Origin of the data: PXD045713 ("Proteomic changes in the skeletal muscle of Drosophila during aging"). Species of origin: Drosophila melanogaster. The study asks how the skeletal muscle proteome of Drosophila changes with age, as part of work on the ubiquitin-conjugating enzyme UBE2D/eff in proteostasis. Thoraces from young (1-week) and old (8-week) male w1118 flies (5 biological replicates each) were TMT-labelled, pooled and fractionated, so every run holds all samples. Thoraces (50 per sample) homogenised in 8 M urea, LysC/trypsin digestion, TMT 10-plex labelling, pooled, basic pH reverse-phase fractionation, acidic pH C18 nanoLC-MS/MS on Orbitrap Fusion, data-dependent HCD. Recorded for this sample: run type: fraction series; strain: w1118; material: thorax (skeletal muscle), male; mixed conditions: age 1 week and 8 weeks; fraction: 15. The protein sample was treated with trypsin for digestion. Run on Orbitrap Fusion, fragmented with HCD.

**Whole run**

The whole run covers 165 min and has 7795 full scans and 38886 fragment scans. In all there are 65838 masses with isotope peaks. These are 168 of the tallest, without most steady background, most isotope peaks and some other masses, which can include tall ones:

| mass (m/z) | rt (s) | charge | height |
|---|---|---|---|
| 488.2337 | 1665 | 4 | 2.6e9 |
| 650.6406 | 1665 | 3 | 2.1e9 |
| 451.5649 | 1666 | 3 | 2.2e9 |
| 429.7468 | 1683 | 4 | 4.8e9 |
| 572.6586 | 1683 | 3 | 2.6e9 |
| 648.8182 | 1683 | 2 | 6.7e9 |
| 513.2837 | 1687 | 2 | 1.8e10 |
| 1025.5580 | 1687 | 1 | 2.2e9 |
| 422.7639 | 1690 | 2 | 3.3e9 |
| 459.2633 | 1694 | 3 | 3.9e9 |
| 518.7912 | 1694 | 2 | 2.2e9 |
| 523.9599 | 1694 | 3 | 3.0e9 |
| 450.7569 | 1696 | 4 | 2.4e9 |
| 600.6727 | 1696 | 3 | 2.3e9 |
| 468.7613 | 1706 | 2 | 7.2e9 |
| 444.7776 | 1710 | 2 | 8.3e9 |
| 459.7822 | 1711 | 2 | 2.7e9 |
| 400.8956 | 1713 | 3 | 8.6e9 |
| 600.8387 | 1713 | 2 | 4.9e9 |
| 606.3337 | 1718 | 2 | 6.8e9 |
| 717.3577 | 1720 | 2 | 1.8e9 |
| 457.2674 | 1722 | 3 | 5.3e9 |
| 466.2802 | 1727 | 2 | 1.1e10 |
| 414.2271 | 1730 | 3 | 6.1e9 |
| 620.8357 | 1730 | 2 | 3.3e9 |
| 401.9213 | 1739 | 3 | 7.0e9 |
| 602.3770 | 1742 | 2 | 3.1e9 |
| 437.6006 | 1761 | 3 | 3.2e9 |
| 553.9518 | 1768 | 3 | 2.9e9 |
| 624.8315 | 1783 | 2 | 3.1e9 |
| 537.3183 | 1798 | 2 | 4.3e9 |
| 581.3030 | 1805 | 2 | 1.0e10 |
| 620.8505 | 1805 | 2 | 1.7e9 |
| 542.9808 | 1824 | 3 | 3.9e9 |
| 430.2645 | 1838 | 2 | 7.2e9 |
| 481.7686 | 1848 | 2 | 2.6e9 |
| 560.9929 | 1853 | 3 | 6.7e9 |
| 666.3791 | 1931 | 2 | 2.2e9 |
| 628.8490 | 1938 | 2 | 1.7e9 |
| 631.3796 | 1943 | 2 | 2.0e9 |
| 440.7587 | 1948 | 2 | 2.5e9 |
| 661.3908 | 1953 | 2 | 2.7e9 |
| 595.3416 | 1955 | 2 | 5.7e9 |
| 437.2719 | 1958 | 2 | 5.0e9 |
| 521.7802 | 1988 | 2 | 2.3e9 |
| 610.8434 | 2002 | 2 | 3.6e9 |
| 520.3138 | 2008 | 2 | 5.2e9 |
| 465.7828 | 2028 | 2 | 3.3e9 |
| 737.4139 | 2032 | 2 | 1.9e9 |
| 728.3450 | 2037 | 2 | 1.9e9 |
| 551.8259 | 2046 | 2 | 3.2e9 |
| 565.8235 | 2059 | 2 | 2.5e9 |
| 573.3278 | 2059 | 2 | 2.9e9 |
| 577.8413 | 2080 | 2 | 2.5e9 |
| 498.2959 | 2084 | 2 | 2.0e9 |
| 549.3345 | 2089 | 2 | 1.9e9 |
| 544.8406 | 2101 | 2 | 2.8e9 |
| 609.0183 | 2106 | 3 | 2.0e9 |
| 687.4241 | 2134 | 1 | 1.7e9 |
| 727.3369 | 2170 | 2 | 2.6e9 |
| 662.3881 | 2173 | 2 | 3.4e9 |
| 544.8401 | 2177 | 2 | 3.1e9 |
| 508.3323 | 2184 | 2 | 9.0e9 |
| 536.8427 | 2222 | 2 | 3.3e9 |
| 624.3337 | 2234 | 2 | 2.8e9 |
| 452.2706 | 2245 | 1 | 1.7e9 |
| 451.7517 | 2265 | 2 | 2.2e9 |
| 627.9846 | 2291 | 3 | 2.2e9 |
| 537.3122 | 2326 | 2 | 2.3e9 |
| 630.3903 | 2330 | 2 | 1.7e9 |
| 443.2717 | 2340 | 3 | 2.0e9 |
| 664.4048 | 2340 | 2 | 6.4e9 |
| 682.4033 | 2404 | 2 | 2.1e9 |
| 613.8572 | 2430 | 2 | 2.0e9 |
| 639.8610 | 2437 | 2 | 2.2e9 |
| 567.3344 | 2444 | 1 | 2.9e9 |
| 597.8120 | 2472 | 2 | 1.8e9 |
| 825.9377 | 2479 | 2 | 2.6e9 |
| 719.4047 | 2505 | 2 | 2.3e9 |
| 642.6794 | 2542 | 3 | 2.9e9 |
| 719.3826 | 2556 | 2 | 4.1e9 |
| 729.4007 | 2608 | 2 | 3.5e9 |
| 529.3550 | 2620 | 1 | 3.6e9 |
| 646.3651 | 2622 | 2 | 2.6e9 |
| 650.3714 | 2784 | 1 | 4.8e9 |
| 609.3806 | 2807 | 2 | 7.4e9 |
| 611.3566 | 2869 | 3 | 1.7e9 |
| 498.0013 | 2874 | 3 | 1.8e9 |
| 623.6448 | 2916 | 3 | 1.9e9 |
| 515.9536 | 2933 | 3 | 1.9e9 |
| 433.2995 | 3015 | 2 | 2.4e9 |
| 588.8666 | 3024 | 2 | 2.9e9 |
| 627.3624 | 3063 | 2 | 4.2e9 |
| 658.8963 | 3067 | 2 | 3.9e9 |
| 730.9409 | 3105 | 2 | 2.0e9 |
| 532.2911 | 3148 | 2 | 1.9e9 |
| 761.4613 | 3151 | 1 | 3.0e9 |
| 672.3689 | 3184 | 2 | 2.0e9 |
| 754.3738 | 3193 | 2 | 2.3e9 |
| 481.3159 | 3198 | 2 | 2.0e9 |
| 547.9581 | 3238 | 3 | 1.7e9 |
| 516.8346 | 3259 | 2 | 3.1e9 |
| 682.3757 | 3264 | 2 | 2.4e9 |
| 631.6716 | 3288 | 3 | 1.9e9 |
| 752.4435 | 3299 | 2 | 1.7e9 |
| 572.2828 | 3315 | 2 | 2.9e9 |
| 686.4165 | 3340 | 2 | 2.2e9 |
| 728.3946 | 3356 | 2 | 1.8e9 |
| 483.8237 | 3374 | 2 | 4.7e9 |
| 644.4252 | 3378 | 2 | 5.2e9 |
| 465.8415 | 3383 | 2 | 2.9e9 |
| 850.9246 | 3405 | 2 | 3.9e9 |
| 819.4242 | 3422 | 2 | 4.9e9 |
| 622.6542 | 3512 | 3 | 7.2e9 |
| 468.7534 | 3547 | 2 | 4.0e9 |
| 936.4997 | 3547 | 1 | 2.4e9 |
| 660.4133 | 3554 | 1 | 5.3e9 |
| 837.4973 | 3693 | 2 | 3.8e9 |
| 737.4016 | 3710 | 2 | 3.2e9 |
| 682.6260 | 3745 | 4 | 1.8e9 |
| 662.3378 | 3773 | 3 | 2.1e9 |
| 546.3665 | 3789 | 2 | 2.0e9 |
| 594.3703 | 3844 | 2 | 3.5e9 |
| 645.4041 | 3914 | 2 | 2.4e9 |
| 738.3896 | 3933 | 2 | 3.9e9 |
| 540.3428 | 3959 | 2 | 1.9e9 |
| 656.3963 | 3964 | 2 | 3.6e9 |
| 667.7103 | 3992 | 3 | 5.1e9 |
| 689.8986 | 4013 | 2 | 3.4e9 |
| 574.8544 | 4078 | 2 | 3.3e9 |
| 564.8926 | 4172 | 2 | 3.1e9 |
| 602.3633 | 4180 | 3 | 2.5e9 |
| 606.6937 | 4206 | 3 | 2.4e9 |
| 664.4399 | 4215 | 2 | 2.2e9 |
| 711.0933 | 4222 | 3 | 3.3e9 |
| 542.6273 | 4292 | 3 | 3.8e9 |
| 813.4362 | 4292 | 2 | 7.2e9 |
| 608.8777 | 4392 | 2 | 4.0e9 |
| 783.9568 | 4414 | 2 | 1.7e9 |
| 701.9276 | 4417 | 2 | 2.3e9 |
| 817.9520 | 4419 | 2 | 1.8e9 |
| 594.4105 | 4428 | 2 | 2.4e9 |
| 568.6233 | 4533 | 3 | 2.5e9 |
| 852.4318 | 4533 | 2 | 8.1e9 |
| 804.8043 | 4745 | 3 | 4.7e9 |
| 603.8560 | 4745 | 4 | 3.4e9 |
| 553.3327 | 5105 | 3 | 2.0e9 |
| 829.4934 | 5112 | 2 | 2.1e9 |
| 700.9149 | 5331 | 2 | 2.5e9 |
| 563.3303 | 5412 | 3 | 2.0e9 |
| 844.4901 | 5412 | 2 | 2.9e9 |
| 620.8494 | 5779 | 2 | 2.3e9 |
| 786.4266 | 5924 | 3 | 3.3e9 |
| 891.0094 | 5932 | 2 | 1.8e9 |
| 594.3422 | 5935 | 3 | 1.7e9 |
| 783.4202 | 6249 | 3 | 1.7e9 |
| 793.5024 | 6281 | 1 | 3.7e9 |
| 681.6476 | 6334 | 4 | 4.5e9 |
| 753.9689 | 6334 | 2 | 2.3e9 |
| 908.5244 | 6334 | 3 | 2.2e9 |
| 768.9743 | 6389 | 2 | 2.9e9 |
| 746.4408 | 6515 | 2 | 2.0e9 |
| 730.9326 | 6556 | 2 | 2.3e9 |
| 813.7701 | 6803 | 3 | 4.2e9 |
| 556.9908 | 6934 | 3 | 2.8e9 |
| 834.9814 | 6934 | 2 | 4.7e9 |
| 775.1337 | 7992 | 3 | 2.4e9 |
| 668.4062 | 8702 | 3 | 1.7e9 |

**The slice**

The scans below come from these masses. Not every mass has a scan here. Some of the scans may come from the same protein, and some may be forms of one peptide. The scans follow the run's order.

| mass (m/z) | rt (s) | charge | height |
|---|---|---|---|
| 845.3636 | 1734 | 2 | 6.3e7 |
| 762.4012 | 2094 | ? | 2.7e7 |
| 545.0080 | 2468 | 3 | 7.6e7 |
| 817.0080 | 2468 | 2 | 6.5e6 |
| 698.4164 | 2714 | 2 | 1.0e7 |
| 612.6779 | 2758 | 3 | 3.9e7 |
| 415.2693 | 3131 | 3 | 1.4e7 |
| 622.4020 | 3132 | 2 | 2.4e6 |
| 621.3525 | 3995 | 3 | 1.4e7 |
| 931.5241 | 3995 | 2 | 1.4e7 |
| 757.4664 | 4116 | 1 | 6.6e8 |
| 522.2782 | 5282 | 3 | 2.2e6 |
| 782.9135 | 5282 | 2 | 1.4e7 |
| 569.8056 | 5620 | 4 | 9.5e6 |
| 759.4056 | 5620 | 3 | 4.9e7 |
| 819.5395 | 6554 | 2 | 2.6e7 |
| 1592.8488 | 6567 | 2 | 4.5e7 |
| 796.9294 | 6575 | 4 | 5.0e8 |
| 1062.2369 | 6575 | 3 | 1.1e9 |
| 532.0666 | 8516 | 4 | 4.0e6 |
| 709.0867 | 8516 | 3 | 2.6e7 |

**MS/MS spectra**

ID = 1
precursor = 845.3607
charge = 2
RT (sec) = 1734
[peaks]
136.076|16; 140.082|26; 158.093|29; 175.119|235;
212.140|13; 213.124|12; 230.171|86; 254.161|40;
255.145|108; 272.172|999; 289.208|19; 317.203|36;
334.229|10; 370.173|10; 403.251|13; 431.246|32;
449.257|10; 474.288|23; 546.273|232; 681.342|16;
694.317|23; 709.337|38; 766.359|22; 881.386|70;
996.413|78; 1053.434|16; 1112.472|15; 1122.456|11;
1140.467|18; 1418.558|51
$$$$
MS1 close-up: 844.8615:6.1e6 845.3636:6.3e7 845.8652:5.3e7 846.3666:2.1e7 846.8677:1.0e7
Peak assignments: 175.119 y1 +R | 272.172 y2 +P | 694.317 y6 | 317.203 b1 +[TMT6plex]-S | 431.246 b2 +N | 546.273 b3 +D | 709.337 b4 +Y | 766.359 b5 +G | 881.386 b6 +D | 996.413 b7 +D | 1053.434 b8 +G | 1140.467 b9 +S | 1418.558 b11 +YD | 158.093 y1-NH3 | 254.161 y2-H2O | 255.145 y2-NH3 | 370.173 y3-NH3 | 1122.456 b9-H2O | 289.208 a1 | 403.251 a2 | 681.342 a4 | 1112.472 a9 | 136.076 immonium Y | 230.171 tag ion
Best match: [TMT6plex]-SNDYGDDGSYDPR [0.99]
Protein: Cuticular protein 100A (Cpr100A, Q9VA32)

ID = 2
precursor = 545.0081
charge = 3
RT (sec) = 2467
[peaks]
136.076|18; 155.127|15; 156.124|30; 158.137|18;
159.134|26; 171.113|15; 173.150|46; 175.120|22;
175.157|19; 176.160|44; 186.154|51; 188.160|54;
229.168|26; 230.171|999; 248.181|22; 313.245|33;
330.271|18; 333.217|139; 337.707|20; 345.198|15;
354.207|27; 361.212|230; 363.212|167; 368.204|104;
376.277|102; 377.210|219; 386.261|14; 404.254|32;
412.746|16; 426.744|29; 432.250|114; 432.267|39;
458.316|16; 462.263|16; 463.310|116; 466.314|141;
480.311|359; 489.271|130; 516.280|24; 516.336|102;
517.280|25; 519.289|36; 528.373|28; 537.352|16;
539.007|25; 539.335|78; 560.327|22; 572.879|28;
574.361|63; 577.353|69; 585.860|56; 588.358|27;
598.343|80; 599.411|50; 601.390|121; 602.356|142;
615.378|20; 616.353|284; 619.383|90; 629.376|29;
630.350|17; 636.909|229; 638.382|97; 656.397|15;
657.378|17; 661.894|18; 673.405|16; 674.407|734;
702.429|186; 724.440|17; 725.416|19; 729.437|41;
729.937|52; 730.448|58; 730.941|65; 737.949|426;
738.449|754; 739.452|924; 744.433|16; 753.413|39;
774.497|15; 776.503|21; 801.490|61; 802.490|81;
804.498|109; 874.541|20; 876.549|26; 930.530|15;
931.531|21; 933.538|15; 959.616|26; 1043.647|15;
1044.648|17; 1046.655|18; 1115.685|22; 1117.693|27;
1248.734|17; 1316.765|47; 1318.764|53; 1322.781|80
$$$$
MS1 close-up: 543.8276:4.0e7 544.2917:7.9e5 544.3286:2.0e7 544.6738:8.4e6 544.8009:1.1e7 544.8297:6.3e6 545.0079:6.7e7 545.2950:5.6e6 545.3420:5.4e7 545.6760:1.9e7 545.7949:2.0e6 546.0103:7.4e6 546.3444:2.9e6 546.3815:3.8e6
Peak assignments: 376.277 y1 +K[TMT6plex] | 463.310 y2 +S | 577.353 y3 +N | 674.407 y4 +P | 337.707 y4 2+ | 516.336 y5 2+ +K[TMT6plex] | 572.879 y6 2+ +L | 601.390 y7 2+ +G | 636.909 y8 2+ +A | 361.212 b1 +[TMT6plex]-M | 432.250 b2 +A | 489.271 b3 +G | 602.356 b4 +L | 959.616 b5 +K[TMT6plex] | 480.311 b5 2+ | 585.860 b7 2+ +PN | 629.376 b8 2+ +S | 560.327 y3-NH3 | 656.397 y4-H2O | 657.378 y4-NH3 | 333.217 a1 | 404.254 a2 | 574.361 a4 | 539.007 prec-H2O 3+ | 539.335 prec-NH3 3+ | 528.373 internal-GLK[TMT6plex] | 599.411 internal-AGLK[TMT6plex] | 230.171 tag ion
Best match: [TMT6plex]-MAGLK[TMT6plex]PNSK[TMT6plex] [0.99]
Protein: Neuroglian (Nrg, P20241)

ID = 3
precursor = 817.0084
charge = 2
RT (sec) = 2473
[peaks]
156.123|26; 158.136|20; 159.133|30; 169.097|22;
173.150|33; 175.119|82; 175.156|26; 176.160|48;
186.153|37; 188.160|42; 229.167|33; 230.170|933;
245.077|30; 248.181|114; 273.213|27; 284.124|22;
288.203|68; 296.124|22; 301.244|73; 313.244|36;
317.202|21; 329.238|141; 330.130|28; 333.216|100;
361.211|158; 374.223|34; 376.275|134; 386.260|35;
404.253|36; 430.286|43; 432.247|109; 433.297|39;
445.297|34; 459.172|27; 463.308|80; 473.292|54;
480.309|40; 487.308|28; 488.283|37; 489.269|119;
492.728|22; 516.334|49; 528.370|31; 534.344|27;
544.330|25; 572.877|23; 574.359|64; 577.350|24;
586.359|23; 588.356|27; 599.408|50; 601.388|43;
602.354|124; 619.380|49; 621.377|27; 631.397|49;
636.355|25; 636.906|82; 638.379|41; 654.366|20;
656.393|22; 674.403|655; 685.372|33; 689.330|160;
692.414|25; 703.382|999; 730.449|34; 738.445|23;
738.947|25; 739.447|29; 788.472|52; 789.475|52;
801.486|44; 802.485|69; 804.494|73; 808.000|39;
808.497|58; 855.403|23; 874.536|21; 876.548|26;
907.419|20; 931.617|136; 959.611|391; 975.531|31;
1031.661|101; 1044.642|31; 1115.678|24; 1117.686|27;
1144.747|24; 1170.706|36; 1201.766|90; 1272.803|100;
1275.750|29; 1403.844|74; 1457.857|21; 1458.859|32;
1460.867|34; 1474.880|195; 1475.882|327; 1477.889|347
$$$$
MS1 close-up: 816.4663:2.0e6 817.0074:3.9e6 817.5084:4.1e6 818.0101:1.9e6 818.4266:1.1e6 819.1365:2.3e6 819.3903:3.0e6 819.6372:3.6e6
The same neutral mass as scan 2, in a different charge state and at about the same time. Recurring here: that scan's y1, y2, y3, y4, y5 2+, y6 2+, y7 2+ and y8 2+.
Peak assignments: 376.275 y1 +K[TMT6plex] | 463.308 y2 +S | 577.350 y3 +N | 674.403 y4 +P | 1031.661 y5 +K[TMT6plex] | 516.334 y5 2+ | 1144.747 y6 +L | 572.877 y6 2+ | 1201.766 y7 +G | 601.388 y7 2+ | 1272.803 y8 +A | 636.906 y8 2+ | 361.211 b1 +[TMT6plex]-M | 432.247 b2 +A | 489.269 b3 +G | 602.354 b4 +L | 959.611 b5 +K[TMT6plex] | 480.309 b5 2+ | 1170.706 b7 +PN | 445.297 y2-H2O | 656.393 y4-H2O | 333.216 a1 | 404.253 a2 | 574.359 a4 | 931.617 a5 | 808.000 prec-H2O 2+ | 808.497 prec-NH3 2+ | 528.370 internal-GLK[TMT6plex] | 599.408 internal-AGLK[TMT6plex] | 230.170 tag ion
Best match: [TMT6plex]-MAGLK[TMT6plex]PNSK[TMT6plex] [0.99]
Protein: Neuroglian (Nrg, P20241)

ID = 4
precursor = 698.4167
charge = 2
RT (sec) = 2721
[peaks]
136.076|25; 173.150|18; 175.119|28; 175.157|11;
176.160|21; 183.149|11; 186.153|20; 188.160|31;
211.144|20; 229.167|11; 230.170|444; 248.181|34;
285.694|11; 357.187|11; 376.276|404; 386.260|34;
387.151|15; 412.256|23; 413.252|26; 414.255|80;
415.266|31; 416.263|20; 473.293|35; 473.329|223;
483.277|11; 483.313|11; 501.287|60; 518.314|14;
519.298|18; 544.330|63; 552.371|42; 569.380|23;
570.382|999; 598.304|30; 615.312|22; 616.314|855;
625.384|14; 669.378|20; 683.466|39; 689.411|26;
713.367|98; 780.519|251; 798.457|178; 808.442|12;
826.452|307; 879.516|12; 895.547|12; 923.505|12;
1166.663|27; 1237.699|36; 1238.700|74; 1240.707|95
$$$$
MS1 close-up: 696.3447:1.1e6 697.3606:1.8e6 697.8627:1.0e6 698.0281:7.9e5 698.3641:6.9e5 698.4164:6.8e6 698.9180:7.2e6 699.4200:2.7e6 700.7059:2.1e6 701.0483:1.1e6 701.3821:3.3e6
Peak assignments: 376.276 y1 +K[TMT6plex] | 473.329 y2 +P | 570.382 y3 +P | 683.466 y4 +L | 780.519 y5 +P | 895.547 y6 +D | 414.255 b2 +[TMT6plex]-PS | 501.287 b3 +S | 616.314 b4 +D | 713.367 b5 +P | 826.452 b6 +L | 923.505 b7 +P | 552.371 y3-H2O | 483.277 b3-H2O | 598.304 b4-H2O | 808.442 b6-H2O | 386.260 a2 | 473.293 a3 | 798.457 a6 | 689.411 prec-H2O 2+ | 183.149 internal-PL-CO | 211.144 internal-PL | 387.151 internal-SSDP | 230.170 tag ion
Best match: [TMT6plex]-PSSDPLPPK[TMT6plex] [0.99]
Protein: N(Alpha)-acetyltransferase 15/16, isoform A (Naa15-16, Q9VWI2)

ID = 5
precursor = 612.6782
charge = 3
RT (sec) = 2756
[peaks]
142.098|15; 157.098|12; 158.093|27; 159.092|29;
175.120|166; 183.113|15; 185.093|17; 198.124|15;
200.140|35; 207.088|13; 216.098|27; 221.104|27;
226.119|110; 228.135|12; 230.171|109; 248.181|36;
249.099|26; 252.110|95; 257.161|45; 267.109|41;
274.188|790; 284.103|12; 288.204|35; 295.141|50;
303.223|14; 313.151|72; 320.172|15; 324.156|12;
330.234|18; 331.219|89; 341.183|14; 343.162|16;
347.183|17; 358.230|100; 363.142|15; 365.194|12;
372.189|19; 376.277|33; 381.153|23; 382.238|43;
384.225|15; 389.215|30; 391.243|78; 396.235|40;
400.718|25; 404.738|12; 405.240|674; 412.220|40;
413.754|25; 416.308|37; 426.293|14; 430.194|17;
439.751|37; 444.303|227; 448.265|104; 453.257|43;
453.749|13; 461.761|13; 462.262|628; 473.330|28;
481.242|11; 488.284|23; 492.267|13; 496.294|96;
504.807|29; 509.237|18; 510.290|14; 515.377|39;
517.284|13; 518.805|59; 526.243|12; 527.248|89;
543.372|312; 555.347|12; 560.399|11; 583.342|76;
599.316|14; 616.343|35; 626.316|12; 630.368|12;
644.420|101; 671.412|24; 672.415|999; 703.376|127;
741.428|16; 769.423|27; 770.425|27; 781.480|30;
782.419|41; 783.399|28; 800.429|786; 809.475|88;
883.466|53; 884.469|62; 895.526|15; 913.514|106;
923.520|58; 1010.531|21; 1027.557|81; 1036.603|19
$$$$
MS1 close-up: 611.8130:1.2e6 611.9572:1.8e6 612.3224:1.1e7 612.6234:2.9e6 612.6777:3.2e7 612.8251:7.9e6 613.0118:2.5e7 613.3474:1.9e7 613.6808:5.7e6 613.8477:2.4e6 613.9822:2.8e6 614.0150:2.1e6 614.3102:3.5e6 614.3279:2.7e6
Peak assignments: 175.120 y1 +R | 274.188 y2 +V | 389.215 y3 +D | 488.284 y4 +V | 616.343 y5 +Q | 703.376 y6 +S | 800.429 y7 +P | 400.718 y7 2+ | 913.514 y8 +L | 1027.557 y9 +N | 331.219 b1 +[TMT6plex]-T | 444.303 b2 +I | 543.372 b3 +V | 672.415 b4 +E | 809.475 b5 +H | 405.240 b5 2+ | 923.520 b6 +N | 462.262 b6 2+ | 1036.603 b7 +L | 518.805 b7 2+ | 158.093 y1-NH3 | 257.161 y2-NH3 | 372.189 y3-NH3 | 599.316 y5-NH3 | 782.419 y7-H2O | 783.399 y7-NH3 | 1010.531 y9-NH3 | 426.293 b2-H2O | 396.235 b5-H2O 2+ | 453.257 b6-H2O 2+ | 453.749 b6-NH3 2+ | 510.290 b7-NH3 2+ | 303.223 a1 | 416.308 a2 | 515.377 a3 | 644.420 a4 | 781.480 a5 | 895.526 a6 | 157.098 internal-PS-CO | 185.093 internal-PS | 200.140 internal-NL-CO | 216.098 internal-SQ | 228.135 internal-NL | 249.099 internal-EH-H2O | 252.110 internal-HN | 267.109 internal-EH | 295.141 internal-PSQ-H2O | 313.151 internal-PSQ | 343.162 internal-QVD | 363.142 internal-EHN-H2O | 365.194 internal-HNL | 381.153 internal-EHN | 412.220 internal-NLPS | 430.194 internal-SQVD | 527.248 internal-PSQVD | 626.316 internal-PSQVDV | 230.171 tag ion
Best match: [TMT6plex]-TIVEHNLPSQVDVR [0.99]
Protein: Axotactin (axo, M9PE65)

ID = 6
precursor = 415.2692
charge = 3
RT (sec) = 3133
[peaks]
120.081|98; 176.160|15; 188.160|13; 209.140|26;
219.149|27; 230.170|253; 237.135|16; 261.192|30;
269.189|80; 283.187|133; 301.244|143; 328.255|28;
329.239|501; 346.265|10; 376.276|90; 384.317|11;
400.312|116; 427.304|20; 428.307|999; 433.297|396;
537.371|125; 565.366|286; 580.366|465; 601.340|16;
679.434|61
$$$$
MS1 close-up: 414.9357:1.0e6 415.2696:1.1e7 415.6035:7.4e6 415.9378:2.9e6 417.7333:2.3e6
Peak assignments: 376.276 y1 +K[TMT6plex] | 433.297 y2 +G | 580.366 y3 +F | 679.434 y4 +V | 329.239 b1 +[TMT6plex]-V | 428.307 b2 +V | 565.366 b3 +H | 283.187 b3 2+ | 301.244 a1 | 400.312 a2 | 537.371 a3 | 209.140 internal-VH-CO | 237.135 internal-VH | 120.081 immonium F | 230.170 tag ion
Best match: [TMT6plex]-VVHVFGK[TMT6plex] [0.99]
Protein: Axotactin (axo, M9PE65)

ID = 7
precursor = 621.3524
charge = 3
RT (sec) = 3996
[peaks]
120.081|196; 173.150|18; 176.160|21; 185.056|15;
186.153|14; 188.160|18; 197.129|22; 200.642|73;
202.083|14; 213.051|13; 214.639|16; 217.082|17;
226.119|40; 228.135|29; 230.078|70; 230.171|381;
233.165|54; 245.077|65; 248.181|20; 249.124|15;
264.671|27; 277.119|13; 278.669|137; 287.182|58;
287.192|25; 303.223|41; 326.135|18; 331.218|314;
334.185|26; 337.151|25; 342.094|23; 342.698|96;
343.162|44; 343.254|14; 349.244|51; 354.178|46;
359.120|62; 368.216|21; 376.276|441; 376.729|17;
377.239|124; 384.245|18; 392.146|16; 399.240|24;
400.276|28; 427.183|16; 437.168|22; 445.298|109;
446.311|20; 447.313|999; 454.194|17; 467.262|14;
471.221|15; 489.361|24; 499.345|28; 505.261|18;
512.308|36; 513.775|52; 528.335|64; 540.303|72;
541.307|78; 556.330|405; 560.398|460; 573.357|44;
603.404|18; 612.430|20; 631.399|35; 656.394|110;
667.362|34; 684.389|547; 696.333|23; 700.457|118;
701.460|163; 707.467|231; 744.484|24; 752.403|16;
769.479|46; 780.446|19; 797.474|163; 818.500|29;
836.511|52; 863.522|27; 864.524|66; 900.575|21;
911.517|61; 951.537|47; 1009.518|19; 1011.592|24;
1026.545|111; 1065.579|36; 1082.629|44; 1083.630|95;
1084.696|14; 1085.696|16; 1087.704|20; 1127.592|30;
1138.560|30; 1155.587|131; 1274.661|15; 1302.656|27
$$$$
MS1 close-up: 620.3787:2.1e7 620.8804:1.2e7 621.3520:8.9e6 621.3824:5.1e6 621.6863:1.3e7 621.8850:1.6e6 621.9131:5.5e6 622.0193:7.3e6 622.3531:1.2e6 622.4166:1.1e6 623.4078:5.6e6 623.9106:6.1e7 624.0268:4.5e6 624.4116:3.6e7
Peak assignments: 376.276 y1 +K[TMT6plex] | 447.313 y2 +A | 560.398 y3 +I | 707.467 y4 +F | 836.511 y5 +E | 951.537 y6 +D | 1065.579 y7 +N | 331.218 b1 +[TMT6plex]-T | 556.330 b3 +PQ | 684.389 b4 +Q | 797.474 b5 +L | 911.517 b6 +N | 1026.545 b7 +D | 1155.587 b8 +E | 1302.656 b9 +F | 818.500 y5-H2O | 467.262 y6-H2O 2+ | 667.362 b4-NH3 | 780.446 b5-NH3 | 1009.518 b7-NH3 | 1138.560 b8-NH3 | 303.223 a1 | 400.276 a2 | 528.335 a3 | 656.394 a4 | 769.479 a5 | 1127.592 a8 | 1274.661 a9 | 202.083 internal-ND-CO | 217.082 internal-DE-CO | 226.119 internal-PQ | 228.135 internal-LN | 230.078 internal-ND | 245.077 internal-DE | 249.124 internal-EF-CO | 277.119 internal-EF | 343.162 internal-LND | 354.178 internal-PQQ | 359.120 internal-NDE | 392.146 internal-DEF | 471.221 internal-QLND | 696.333 internal-PQQLND | 120.081 immonium F | 230.171 tag ion
Best match: [TMT6plex]-TPQQLNDEFIAK[TMT6plex] [0.99]
Protein: N(Alpha)-acetyltransferase 15/16, isoform A (Naa15-16, Q9VWI2)

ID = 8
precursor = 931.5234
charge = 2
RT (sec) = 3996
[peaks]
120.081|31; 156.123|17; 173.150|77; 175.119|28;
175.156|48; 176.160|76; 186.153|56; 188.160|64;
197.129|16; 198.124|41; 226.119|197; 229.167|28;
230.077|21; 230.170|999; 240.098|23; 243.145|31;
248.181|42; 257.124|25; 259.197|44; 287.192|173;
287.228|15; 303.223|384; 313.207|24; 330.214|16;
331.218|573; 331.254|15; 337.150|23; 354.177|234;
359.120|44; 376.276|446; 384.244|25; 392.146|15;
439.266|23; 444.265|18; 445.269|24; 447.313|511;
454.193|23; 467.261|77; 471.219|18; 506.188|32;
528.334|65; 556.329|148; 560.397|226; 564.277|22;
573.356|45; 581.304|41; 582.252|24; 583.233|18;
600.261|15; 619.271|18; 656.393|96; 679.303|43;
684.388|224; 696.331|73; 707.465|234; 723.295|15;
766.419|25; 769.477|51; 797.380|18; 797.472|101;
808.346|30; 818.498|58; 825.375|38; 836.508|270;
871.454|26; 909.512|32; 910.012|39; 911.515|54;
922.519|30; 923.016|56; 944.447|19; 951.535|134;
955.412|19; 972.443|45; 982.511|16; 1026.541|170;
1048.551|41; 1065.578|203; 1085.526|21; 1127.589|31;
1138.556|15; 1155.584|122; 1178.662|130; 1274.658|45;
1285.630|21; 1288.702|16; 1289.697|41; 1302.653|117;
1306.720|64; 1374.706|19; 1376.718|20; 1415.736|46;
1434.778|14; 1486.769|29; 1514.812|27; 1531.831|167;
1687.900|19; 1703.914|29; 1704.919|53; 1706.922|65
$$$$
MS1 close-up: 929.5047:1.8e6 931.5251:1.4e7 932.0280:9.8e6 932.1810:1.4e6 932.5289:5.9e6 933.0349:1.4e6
Same neutral mass as scan 7, at another charge and at about the same time. Recurring here: scan 7's b9, y1, y2, y3, y4, y5, y6 and y7.
Peak assignments: 376.276 y1 +K[TMT6plex] | 447.313 y2 +A | 560.397 y3 +I | 707.465 y4 +F | 836.508 y5 +E | 951.535 y6 +D | 1065.578 y7 +N | 1178.662 y8 +L | 1306.720 y9 +Q | 1434.778 y10 +Q | 1531.831 y11 +P | 766.419 y11 2+ | 331.218 b1 +[TMT6plex]-T | 556.329 b3 +PQ | 684.388 b4 +Q | 797.472 b5 +L | 911.515 b6 +N | 1026.541 b7 +D | 1155.584 b8 +E | 1302.653 b9 +F | 1415.736 b10 +I | 1486.769 b11 +A | 818.498 y5-H2O | 467.261 y6-H2O 2+ | 1048.551 y7-NH3 | 1288.702 y9-H2O | 1289.697 y9-NH3 | 1514.812 y11-NH3 | 1138.556 b8-NH3 | 1285.630 b9-NH3 | 303.223 a1 | 528.334 a3 | 656.393 a4 | 769.477 a5 | 1127.589 a8 | 1274.658 a9 | 922.519 prec-H2O 2+ | 923.016 prec-NH3 2+ | 198.124 internal-PQ-CO | 226.119 internal-PQ | 230.077 internal-ND | 257.124 internal-QQ | 354.177 internal-PQQ | 359.120 internal-NDE | 392.146 internal-DEF | 471.219 internal-QLND | 506.188 internal-NDEF | 581.304 internal-PQQLN | 696.331 internal-PQQLND | 120.081 immonium F | 230.170 tag ion
Best match: [TMT6plex]-TPQQLNDEFIAK[TMT6plex] [0.99]
Protein: N(Alpha)-acetyltransferase 15/16, isoform A (Naa15-16, Q9VWI2)

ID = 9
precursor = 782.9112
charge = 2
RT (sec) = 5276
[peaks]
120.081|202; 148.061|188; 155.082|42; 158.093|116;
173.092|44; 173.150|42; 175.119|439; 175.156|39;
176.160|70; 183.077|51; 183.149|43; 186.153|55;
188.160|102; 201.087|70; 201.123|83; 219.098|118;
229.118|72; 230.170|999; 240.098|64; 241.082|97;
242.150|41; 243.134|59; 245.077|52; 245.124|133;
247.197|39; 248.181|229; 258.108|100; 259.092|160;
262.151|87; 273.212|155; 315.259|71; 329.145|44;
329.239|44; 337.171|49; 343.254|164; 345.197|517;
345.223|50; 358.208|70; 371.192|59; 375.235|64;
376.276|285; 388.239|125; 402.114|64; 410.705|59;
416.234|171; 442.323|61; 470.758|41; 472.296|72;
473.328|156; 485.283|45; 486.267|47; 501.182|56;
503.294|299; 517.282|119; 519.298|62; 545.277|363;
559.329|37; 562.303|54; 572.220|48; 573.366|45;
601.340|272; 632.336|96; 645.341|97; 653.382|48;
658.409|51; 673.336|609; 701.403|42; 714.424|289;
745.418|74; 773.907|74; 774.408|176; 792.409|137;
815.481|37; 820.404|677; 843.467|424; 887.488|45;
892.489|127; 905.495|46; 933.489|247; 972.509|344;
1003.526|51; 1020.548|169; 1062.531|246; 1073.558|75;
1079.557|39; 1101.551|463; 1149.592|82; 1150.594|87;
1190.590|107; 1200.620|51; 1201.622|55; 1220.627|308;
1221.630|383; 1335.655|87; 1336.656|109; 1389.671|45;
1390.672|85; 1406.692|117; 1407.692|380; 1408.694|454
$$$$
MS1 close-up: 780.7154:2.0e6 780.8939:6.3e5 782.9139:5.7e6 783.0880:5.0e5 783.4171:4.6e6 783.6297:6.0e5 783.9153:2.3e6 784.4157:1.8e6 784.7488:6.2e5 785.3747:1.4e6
Peak assignments: 175.119 y1 +R | 262.151 y2 +S | 375.235 y3 +L | 503.294 y4 +Q | 632.336 y5 +E | 745.418 y6 +I | 892.489 y7 +F | 1020.548 y8 +Q | 1149.592 y9 +E | 1220.627 y10 +A | 345.197 b1 +[TMT6plex]-D | 416.234 b2 +A | 545.277 b3 +E | 673.336 b4 +Q | 820.404 b5 +F | 933.489 b6 +I | 1062.531 b7 +E | 1190.590 b8 +Q | 158.093 y1-NH3 | 245.124 y2-NH3 | 358.208 y3-NH3 | 485.283 y4-H2O | 486.267 y4-NH3 | 1003.526 y8-NH3 | 388.239 a2 | 517.282 a3 | 645.341 a4 | 792.409 a5 | 905.495 a6 | 773.907 prec-H2O 2+ | 329.145 internal-AEQ | 371.192 internal-IEQ | 120.081 immonium F | 230.170 tag ion | 1150.594 y9 M+1 | 1221.630 y10 M+1
Best match: [TMT6plex]-DAEQFIEQLSR [0.99]
Protein: Exocyst complex component 1 (Sec3, Q9VVG4)

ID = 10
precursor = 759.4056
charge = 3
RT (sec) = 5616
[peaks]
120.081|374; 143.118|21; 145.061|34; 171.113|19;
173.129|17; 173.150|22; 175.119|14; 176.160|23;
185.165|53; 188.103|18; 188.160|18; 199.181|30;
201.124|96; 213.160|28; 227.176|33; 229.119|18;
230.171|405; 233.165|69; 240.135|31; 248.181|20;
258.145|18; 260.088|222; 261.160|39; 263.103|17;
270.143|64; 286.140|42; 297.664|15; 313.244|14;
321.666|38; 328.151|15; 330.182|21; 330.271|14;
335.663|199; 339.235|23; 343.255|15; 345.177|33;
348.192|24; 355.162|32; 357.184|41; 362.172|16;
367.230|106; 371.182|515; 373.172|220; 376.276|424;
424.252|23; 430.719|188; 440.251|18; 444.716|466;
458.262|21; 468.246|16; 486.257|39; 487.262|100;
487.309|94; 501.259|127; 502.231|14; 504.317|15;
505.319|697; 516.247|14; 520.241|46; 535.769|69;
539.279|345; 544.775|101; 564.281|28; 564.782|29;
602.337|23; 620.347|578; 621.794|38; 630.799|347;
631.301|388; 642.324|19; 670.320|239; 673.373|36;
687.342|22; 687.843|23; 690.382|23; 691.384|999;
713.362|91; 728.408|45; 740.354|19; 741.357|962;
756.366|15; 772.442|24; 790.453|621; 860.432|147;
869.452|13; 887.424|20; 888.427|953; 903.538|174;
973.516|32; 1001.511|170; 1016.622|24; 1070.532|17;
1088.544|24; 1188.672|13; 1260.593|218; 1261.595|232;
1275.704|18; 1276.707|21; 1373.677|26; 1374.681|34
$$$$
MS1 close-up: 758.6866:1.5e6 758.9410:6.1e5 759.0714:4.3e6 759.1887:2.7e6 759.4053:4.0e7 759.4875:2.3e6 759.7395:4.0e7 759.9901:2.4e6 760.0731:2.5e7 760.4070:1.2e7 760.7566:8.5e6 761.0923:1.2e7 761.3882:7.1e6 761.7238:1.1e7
Peak assignments: 376.276 y1 +K[TMT6plex] | 505.319 y2 +E | 620.347 y3 +D | 691.384 y4 +A | 790.453 y5 +V | 903.538 y6 +L | 1016.622 y7 +L | 1188.672 y9 +GD | 1275.704 y10 +S | 367.230 b1 +[TMT6plex]-H | 424.252 b2 +G | 539.279 b3 +D | 270.143 b3 2+ | 670.320 b4 +M | 335.663 b4 2+ | 741.357 b5 +A | 371.182 b5 2+ | 888.427 b6 +F | 444.716 b6 2+ | 1001.511 b7 +I | 501.259 b7 2+ | 1088.544 b8 +S | 544.775 b8 2+ | 1260.593 b10 +GD | 630.799 b10 2+ | 1373.677 b11 +L | 687.342 b11 2+ | 487.309 y2-H2O | 602.337 y3-H2O | 673.373 y4-H2O | 772.442 y5-H2O | 1070.532 b8-H2O | 535.769 b8-H2O 2+ | 564.281 b9-H2O 2+ | 621.794 b10-H2O 2+ | 339.235 a1 | 642.324 a4 | 713.362 a5 | 860.432 a6 | 973.516 a7 | 143.118 internal-VA-CO | 145.061 internal-SG | 171.113 internal-VA | 173.129 internal-IS-CO | 185.165 internal-LV-CO | 199.181 internal-LL-CO | 201.124 internal-IS | 213.160 internal-LV | 227.176 internal-LL | 229.119 internal-DL | 233.165 internal-FI-CO | 240.135 internal-ISG-H2O | 258.145 internal-ISG | 260.088 internal-SGD | 261.160 internal-FI | 286.140 internal-GDL | 330.182 internal-FIS-H2O | 348.192 internal-FIS | 373.172 internal-ISGD | 120.081 immonium F | 230.171 tag ion | 564.782 b9-H2O 2+ M+1 | 631.301 b10 2+ M+1 | 687.843 b11 2+ M+1 | 1261.595 b10 M+1 | 1276.707 y10 M+1 | 1374.681 b11 M+1
Best match: [TMT6plex]-HGDMAFISGDLLVADEK[TMT6plex] [0.99]
Protein: long-chain-fatty-acid--CoA ligase (Fatp1, E1JHE4)

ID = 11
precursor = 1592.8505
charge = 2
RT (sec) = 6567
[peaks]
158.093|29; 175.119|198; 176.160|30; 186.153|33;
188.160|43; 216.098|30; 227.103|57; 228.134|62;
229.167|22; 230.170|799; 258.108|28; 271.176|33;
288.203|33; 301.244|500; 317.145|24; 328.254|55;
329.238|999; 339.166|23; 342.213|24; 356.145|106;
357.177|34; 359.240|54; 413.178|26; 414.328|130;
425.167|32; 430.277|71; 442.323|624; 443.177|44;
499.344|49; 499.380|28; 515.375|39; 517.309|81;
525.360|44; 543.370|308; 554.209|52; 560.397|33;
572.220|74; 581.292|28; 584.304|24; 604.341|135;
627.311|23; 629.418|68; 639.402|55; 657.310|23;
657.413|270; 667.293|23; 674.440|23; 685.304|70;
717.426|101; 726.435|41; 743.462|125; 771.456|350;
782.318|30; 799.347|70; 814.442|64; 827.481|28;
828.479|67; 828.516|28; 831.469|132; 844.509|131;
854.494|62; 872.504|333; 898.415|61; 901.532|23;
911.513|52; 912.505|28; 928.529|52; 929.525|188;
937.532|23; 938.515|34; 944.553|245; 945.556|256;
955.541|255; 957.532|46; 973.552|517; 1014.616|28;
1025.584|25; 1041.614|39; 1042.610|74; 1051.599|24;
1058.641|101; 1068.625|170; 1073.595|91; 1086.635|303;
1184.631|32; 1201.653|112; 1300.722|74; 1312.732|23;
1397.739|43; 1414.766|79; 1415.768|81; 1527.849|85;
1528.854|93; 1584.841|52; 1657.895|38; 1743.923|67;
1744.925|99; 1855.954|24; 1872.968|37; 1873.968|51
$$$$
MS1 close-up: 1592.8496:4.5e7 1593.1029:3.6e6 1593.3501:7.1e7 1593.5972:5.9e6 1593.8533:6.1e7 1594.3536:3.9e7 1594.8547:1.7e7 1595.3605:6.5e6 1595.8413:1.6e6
Peak assignments: 175.119 y1 +R | 288.203 y2 +L | 359.240 y3 +A | 430.277 y4 +A | 517.309 y5 +S | 604.341 y6 +S | 717.426 y7 +L | 831.469 y8 +N | 944.553 y9 +L | 1073.595 y10 +E | 1201.653 y11 +Q | 1300.722 y12 +V | 1414.766 y13 +N | 1527.849 y14 +L | 1743.923 y16 +SE | 1872.968 y17 +E | 329.238 b1 +[TMT6plex]-V | 442.323 b2 +I | 543.370 b3 +T | 657.413 b4 +N | 771.456 b5 +N | 872.504 b6 +T | 973.552 b7 +T | 1086.635 b8 +L | 1312.732 b10 +PE | 158.093 y1-NH3 | 271.176 y2-NH3 | 342.213 y3-NH3 | 814.442 y8-NH3 | 1184.631 y11-NH3 | 1397.739 y13-NH3 | 1855.954 y17-NH3 | 525.360 b3-H2O | 639.402 b4-H2O | 854.494 b6-H2O | 955.541 b7-H2O | 1068.625 b8-H2O | 301.244 a1 | 414.328 a2 | 515.375 a3 | 629.418 a4 | 743.462 a5 | 844.509 a6 | 945.556 a7 | 1058.641 a8 | 216.098 internal-TN | 227.103 internal-PE | 228.134 internal-LN | 258.108 internal-QE | 317.145 internal-NTT | 339.166 internal-ELN-H2O | 356.145 internal-PEE | 357.177 internal-ELN | 443.177 internal-PEES | 572.220 internal-PEESE | 685.304 internal-PEESEL | 230.170 tag ion | 1415.768 y13 M+1 | 1528.854 y14 M+1 | 1744.925 y16 M+1 | 1873.968 y17 M+1
Best match: [TMT6plex]-VITNNTTLPEESELNVQELNLSSAALR [0.99]
Protein: NADH dehydrogenase [ubiquinone] 1 alpha subcomplex subunit 8 (CG3683-RA, B3DML8)

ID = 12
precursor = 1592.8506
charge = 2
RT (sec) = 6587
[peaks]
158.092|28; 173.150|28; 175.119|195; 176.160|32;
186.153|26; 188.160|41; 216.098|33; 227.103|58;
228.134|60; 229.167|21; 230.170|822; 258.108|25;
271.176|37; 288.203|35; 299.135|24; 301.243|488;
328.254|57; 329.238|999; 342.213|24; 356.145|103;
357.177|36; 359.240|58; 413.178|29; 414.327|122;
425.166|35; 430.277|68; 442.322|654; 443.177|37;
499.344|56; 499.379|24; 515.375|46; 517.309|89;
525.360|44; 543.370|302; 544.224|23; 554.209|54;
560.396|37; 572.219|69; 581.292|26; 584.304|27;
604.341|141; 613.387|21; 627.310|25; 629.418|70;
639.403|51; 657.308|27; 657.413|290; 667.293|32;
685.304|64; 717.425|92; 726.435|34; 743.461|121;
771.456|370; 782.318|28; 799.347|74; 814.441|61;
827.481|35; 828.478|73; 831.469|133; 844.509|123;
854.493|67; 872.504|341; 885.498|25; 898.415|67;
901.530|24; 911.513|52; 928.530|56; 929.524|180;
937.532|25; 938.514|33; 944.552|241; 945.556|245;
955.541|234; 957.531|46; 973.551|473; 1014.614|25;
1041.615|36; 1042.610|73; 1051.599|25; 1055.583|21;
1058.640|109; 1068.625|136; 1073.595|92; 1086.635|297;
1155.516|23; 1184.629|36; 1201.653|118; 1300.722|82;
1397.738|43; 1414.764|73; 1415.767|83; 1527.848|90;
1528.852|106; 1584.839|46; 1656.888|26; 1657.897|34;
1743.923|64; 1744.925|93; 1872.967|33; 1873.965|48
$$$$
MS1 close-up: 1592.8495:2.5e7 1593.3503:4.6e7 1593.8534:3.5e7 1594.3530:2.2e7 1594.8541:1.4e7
The same precursor as scan 11 and at about the same time. Recurring here: that scan's y9, y10, y11, y12, y13, y14, y16 and y17.
Peak assignments: 175.119 y1 +R | 288.203 y2 +L | 359.240 y3 +A | 430.277 y4 +A | 517.309 y5 +S | 604.341 y6 +S | 717.425 y7 +L | 831.469 y8 +N | 944.552 y9 +L | 1073.595 y10 +E | 1201.653 y11 +Q | 1300.722 y12 +V | 1414.764 y13 +N | 1527.848 y14 +L | 1656.888 y15 +E | 1743.923 y16 +S | 1872.967 y17 +E | 329.238 b1 +[TMT6plex]-V | 442.322 b2 +I | 543.370 b3 +T | 657.413 b4 +N | 771.456 b5 +N | 872.504 b6 +T | 973.551 b7 +T | 1086.635 b8 +L | 158.092 y1-NH3 | 271.176 y2-NH3 | 342.213 y3-NH3 | 814.441 y8-NH3 | 1055.583 y10-H2O | 1184.629 y11-NH3 | 1397.738 y13-NH3 | 525.360 b3-H2O | 639.403 b4-H2O | 854.493 b6-H2O | 955.541 b7-H2O | 1068.625 b8-H2O | 301.243 a1 | 414.327 a2 | 515.375 a3 | 629.418 a4 | 743.461 a5 | 844.509 a6 | 945.556 a7 | 1058.640 a8 | 216.098 internal-TN | 227.103 internal-PE | 228.134 internal-LN | 258.108 internal-QE | 356.145 internal-PEE | 357.177 internal-ELN | 443.177 internal-PEES | 572.219 internal-PEESE | 685.304 internal-PEESEL | 230.170 tag ion | 1415.767 y13 M+1 | 1528.852 y14 M+1 | 1657.897 y15 M+1 | 1744.925 y16 M+1 | 1873.965 y17 M+1
Best match: [TMT6plex]-VITNNTTLPEESELNVQELNLSSAALR [0.99]
Protein: NADH dehydrogenase [ubiquinone] 1 alpha subcomplex subunit 8 (CG3683-RA, B3DML8)

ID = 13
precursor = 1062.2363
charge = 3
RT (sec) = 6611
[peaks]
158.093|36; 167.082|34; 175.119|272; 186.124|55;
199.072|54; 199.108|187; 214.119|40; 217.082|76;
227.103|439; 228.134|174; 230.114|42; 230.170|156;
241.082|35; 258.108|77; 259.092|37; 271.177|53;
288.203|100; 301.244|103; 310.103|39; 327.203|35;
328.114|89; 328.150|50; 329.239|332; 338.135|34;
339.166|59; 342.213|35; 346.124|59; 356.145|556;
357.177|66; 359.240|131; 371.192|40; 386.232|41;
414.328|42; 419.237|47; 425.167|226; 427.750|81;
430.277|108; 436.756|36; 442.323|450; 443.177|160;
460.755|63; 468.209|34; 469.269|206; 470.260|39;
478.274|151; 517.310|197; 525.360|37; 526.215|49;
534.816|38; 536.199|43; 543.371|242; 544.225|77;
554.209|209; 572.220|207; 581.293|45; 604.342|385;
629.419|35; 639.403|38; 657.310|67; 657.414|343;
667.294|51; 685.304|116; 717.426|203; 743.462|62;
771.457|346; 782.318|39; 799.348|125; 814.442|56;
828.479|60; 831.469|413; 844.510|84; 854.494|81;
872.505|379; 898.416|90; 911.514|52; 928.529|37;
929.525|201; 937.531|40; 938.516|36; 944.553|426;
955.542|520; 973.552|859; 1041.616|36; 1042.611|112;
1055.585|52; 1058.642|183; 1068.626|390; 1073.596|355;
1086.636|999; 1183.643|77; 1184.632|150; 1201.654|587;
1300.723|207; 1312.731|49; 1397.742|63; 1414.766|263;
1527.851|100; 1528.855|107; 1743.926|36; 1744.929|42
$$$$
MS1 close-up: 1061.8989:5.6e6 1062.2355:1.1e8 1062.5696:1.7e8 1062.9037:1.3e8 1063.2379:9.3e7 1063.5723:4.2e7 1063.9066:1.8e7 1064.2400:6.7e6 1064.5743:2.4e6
Same neutral mass as scan 12, in a different charge state and at about the same time. Recurring here: scan 12's y8, y9, y10, y11, y12, y13, y14 and y16.
Peak assignments: 175.119 y1 +R | 288.203 y2 +L | 359.240 y3 +A | 430.277 y4 +A | 517.310 y5 +S | 604.342 y6 +S | 717.426 y7 +L | 831.469 y8 +N | 944.553 y9 +L | 1073.596 y10 +E | 1201.654 y11 +Q | 1300.723 y12 +V | 1414.766 y13 +N | 1527.851 y14 +L | 1743.926 y16 +SE | 329.239 b1 +[TMT6plex]-V | 442.323 b2 +I | 543.371 b3 +T | 657.414 b4 +N | 771.457 b5 +N | 872.505 b6 +T | 973.552 b7 +T | 1086.636 b8 +L | 1312.731 b10 +PE | 158.093 y1-NH3 | 271.177 y2-NH3 | 342.213 y3-NH3 | 814.442 y8-NH3 | 1055.585 y10-H2O | 1183.643 y11-H2O | 1184.632 y11-NH3 | 1397.742 y13-NH3 | 525.360 b3-H2O | 639.403 b4-H2O | 854.494 b6-H2O | 955.542 b7-H2O | 1068.626 b8-H2O | 301.244 a1 | 414.328 a2 | 629.419 a4 | 743.462 a5 | 844.510 a6 | 1058.642 a8 | 186.124 internal-NV-CO | 199.072 internal-ES-H2O | 199.108 internal-PE-CO | 214.119 internal-NV | 217.082 internal-ES | 227.103 internal-PE | 228.134 internal-LN | 230.114 internal-SAA | 241.082 internal-EE-H2O | 258.108 internal-QE | 259.092 internal-EE | 327.203 internal-LNV | 328.114 internal-EES-H2O | 338.135 internal-PEE-H2O | 339.166 internal-ELN-H2O | 346.124 internal-EES | 356.145 internal-PEE | 357.177 internal-ELN | 371.192 internal-QEL | 443.177 internal-PEES | 470.260 internal-VQEL | 572.220 internal-PEESE | 685.304 internal-PEESEL | 230.170 tag ion | 1528.855 y14 M+1 | 1744.929 y16 M+1
Best match: [TMT6plex]-VITNNTTLPEESELNVQELNLSSAALR [0.99]
Protein: NADH dehydrogenase [ubiquinone] 1 alpha subcomplex subunit 8 (CG3683-RA, B3DML8)

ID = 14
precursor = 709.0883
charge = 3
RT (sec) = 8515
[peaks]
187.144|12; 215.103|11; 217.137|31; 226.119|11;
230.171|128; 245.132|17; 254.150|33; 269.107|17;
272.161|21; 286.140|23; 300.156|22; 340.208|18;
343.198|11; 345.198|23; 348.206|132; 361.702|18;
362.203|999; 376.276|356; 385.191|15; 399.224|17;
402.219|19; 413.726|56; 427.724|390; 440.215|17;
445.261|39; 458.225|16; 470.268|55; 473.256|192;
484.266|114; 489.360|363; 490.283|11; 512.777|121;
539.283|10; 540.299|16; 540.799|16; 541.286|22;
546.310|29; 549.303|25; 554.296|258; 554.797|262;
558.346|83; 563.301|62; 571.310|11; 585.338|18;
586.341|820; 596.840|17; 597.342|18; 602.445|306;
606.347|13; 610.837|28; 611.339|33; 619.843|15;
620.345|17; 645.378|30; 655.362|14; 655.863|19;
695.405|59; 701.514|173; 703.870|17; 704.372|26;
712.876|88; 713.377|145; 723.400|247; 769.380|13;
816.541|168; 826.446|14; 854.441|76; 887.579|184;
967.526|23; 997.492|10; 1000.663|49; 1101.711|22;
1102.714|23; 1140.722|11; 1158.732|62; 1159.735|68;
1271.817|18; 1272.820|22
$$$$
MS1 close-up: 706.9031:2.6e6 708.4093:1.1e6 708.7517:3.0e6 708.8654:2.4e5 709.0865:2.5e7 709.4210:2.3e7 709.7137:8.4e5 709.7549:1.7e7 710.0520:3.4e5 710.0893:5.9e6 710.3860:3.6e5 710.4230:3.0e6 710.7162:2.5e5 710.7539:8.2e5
Peak assignments: 376.276 y1 +K[TMT6plex] | 489.360 y2 +L | 602.445 y3 +L | 701.514 y4 +V | 816.541 y5 +D | 887.579 y6 +A | 1000.663 y7 +L | 1101.711 y8 +T | 1158.732 y9 +G | 1271.817 y10 +I | 345.198 b1 +[TMT6plex]-D | 402.219 b2 +G | 473.256 b3 +A | 586.341 b4 +L | 723.400 b5 +H | 362.203 b5 2+ | 854.441 b6 +M | 427.724 b6 2+ | 967.526 b7 +I | 484.266 b7 2+ | 512.777 b8 2+ +G | 563.301 b9 2+ +T | 619.843 b10 2+ +L | 655.362 b11 2+ +A | 712.876 b12 2+ +D | 1140.722 y9-H2O | 554.296 b9-H2O 2+ | 610.837 b10-H2O 2+ | 703.870 b12-H2O 2+ | 445.261 a3 | 558.346 a4 | 695.405 a5 | 826.446 a6 | 215.103 internal-DV | 217.137 internal-MI-CO | 245.132 internal-MI | 254.150 internal-IGT-H2O | 269.107 internal-HM | 272.161 internal-IGT | 286.140 internal-ADV | 300.156 internal-LAD | 343.198 internal-GTLA | 399.224 internal-LADV | 230.171 tag ion | 554.797 b9-H2O 2+ M+1 | 611.339 b10-H2O 2+ M+1 | 620.345 b10 2+ M+1 | 655.863 b11 2+ M+1 | 704.372 b12-H2O 2+ M+1 | 713.377 b12 2+ M+1 | 1102.714 y8 M+1 | 1159.735 y9 M+1 | 1272.820 y10 M+1
Best match: [TMT6plex]-DGALHMIGTLADVLLK[TMT6plex] [0.99]
Protein: GH01576p (msk, Q86NK4)

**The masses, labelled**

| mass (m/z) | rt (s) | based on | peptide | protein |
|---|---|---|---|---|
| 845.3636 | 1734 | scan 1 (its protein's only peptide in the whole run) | [TMT6plex]-SNDYGDDGSYDPR | Cpr100A (rests on one peptide) |
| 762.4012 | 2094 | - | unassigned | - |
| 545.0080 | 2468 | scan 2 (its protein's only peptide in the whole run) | [TMT6plex]-MAGLK[TMT6plex]PNSK[TMT6plex] | Nrg (rests on one peptide) |
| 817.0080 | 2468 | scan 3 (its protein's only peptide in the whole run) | [TMT6plex]-MAGLK[TMT6plex]PNSK[TMT6plex] | Nrg (rests on one peptide) |
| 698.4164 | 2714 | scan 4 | [TMT6plex]-PSSDPLPPK[TMT6plex] | Naa15-16 |
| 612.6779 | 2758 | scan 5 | [TMT6plex]-TIVEHNLPSQVDVR | axo |
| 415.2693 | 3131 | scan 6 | [TMT6plex]-VVHVFGK[TMT6plex] | axo |
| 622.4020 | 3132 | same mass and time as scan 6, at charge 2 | [TMT6plex]-VVHVFGK[TMT6plex] | axo |
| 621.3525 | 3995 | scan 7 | [TMT6plex]-TPQQLNDEFIAK[TMT6plex] | Naa15-16 |
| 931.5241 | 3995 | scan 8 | [TMT6plex]-TPQQLNDEFIAK[TMT6plex] | Naa15-16 |
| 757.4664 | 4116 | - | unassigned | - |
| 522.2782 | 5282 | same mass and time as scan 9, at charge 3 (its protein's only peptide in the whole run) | [TMT6plex]-DAEQFIEQLSR | Sec3 (rests on one peptide) |
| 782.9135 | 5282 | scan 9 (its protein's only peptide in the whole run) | [TMT6plex]-DAEQFIEQLSR | Sec3 (rests on one peptide) |
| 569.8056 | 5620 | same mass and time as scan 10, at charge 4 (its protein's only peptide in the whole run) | [TMT6plex]-HGDMAFISGDLLVADEK[TMT6plex] | Fatp1 (rests on one peptide) |
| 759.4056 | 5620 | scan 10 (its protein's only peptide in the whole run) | [TMT6plex]-HGDMAFISGDLLVADEK[TMT6plex] | Fatp1 (rests on one peptide) |
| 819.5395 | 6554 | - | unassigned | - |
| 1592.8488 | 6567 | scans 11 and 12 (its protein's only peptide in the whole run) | [TMT6plex]-VITNNTTLPEESELNVQELNLSSAALR | NADH dehydrogenase [ubiquinone] 1 alpha subcomplex subunit 8 (B3DML8) (rests on one peptide) |
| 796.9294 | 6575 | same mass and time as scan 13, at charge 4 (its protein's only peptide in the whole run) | [TMT6plex]-VITNNTTLPEESELNVQELNLSSAALR | NADH dehydrogenase [ubiquinone] 1 alpha subcomplex subunit 8 (B3DML8) (rests on one peptide) |
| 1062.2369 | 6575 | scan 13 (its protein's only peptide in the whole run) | [TMT6plex]-VITNNTTLPEESELNVQELNLSSAALR | NADH dehydrogenase [ubiquinone] 1 alpha subcomplex subunit 8 (B3DML8) (rests on one peptide) |
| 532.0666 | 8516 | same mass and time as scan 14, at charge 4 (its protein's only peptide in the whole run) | [TMT6plex]-DGALHMIGTLADVLLK[TMT6plex] | msk (rests on one peptide) |
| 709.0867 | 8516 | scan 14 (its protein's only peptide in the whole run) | [TMT6plex]-DGALHMIGTLADVLLK[TMT6plex] | msk (rests on one peptide) |

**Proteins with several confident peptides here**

- Scans 4, 7 and 8: 2 peptides of N(Alpha)-acetyltransferase 15/16, isoform A (Naa15-16, Q9VWI2). These scans cover residues 2-10 and 753-764 of its 890 residues.
- Scans 5 and 6: 2 peptides of Axotactin (axo, M9PE65). These scans cover residues 313-319 and 929-942 of its 2179 residues.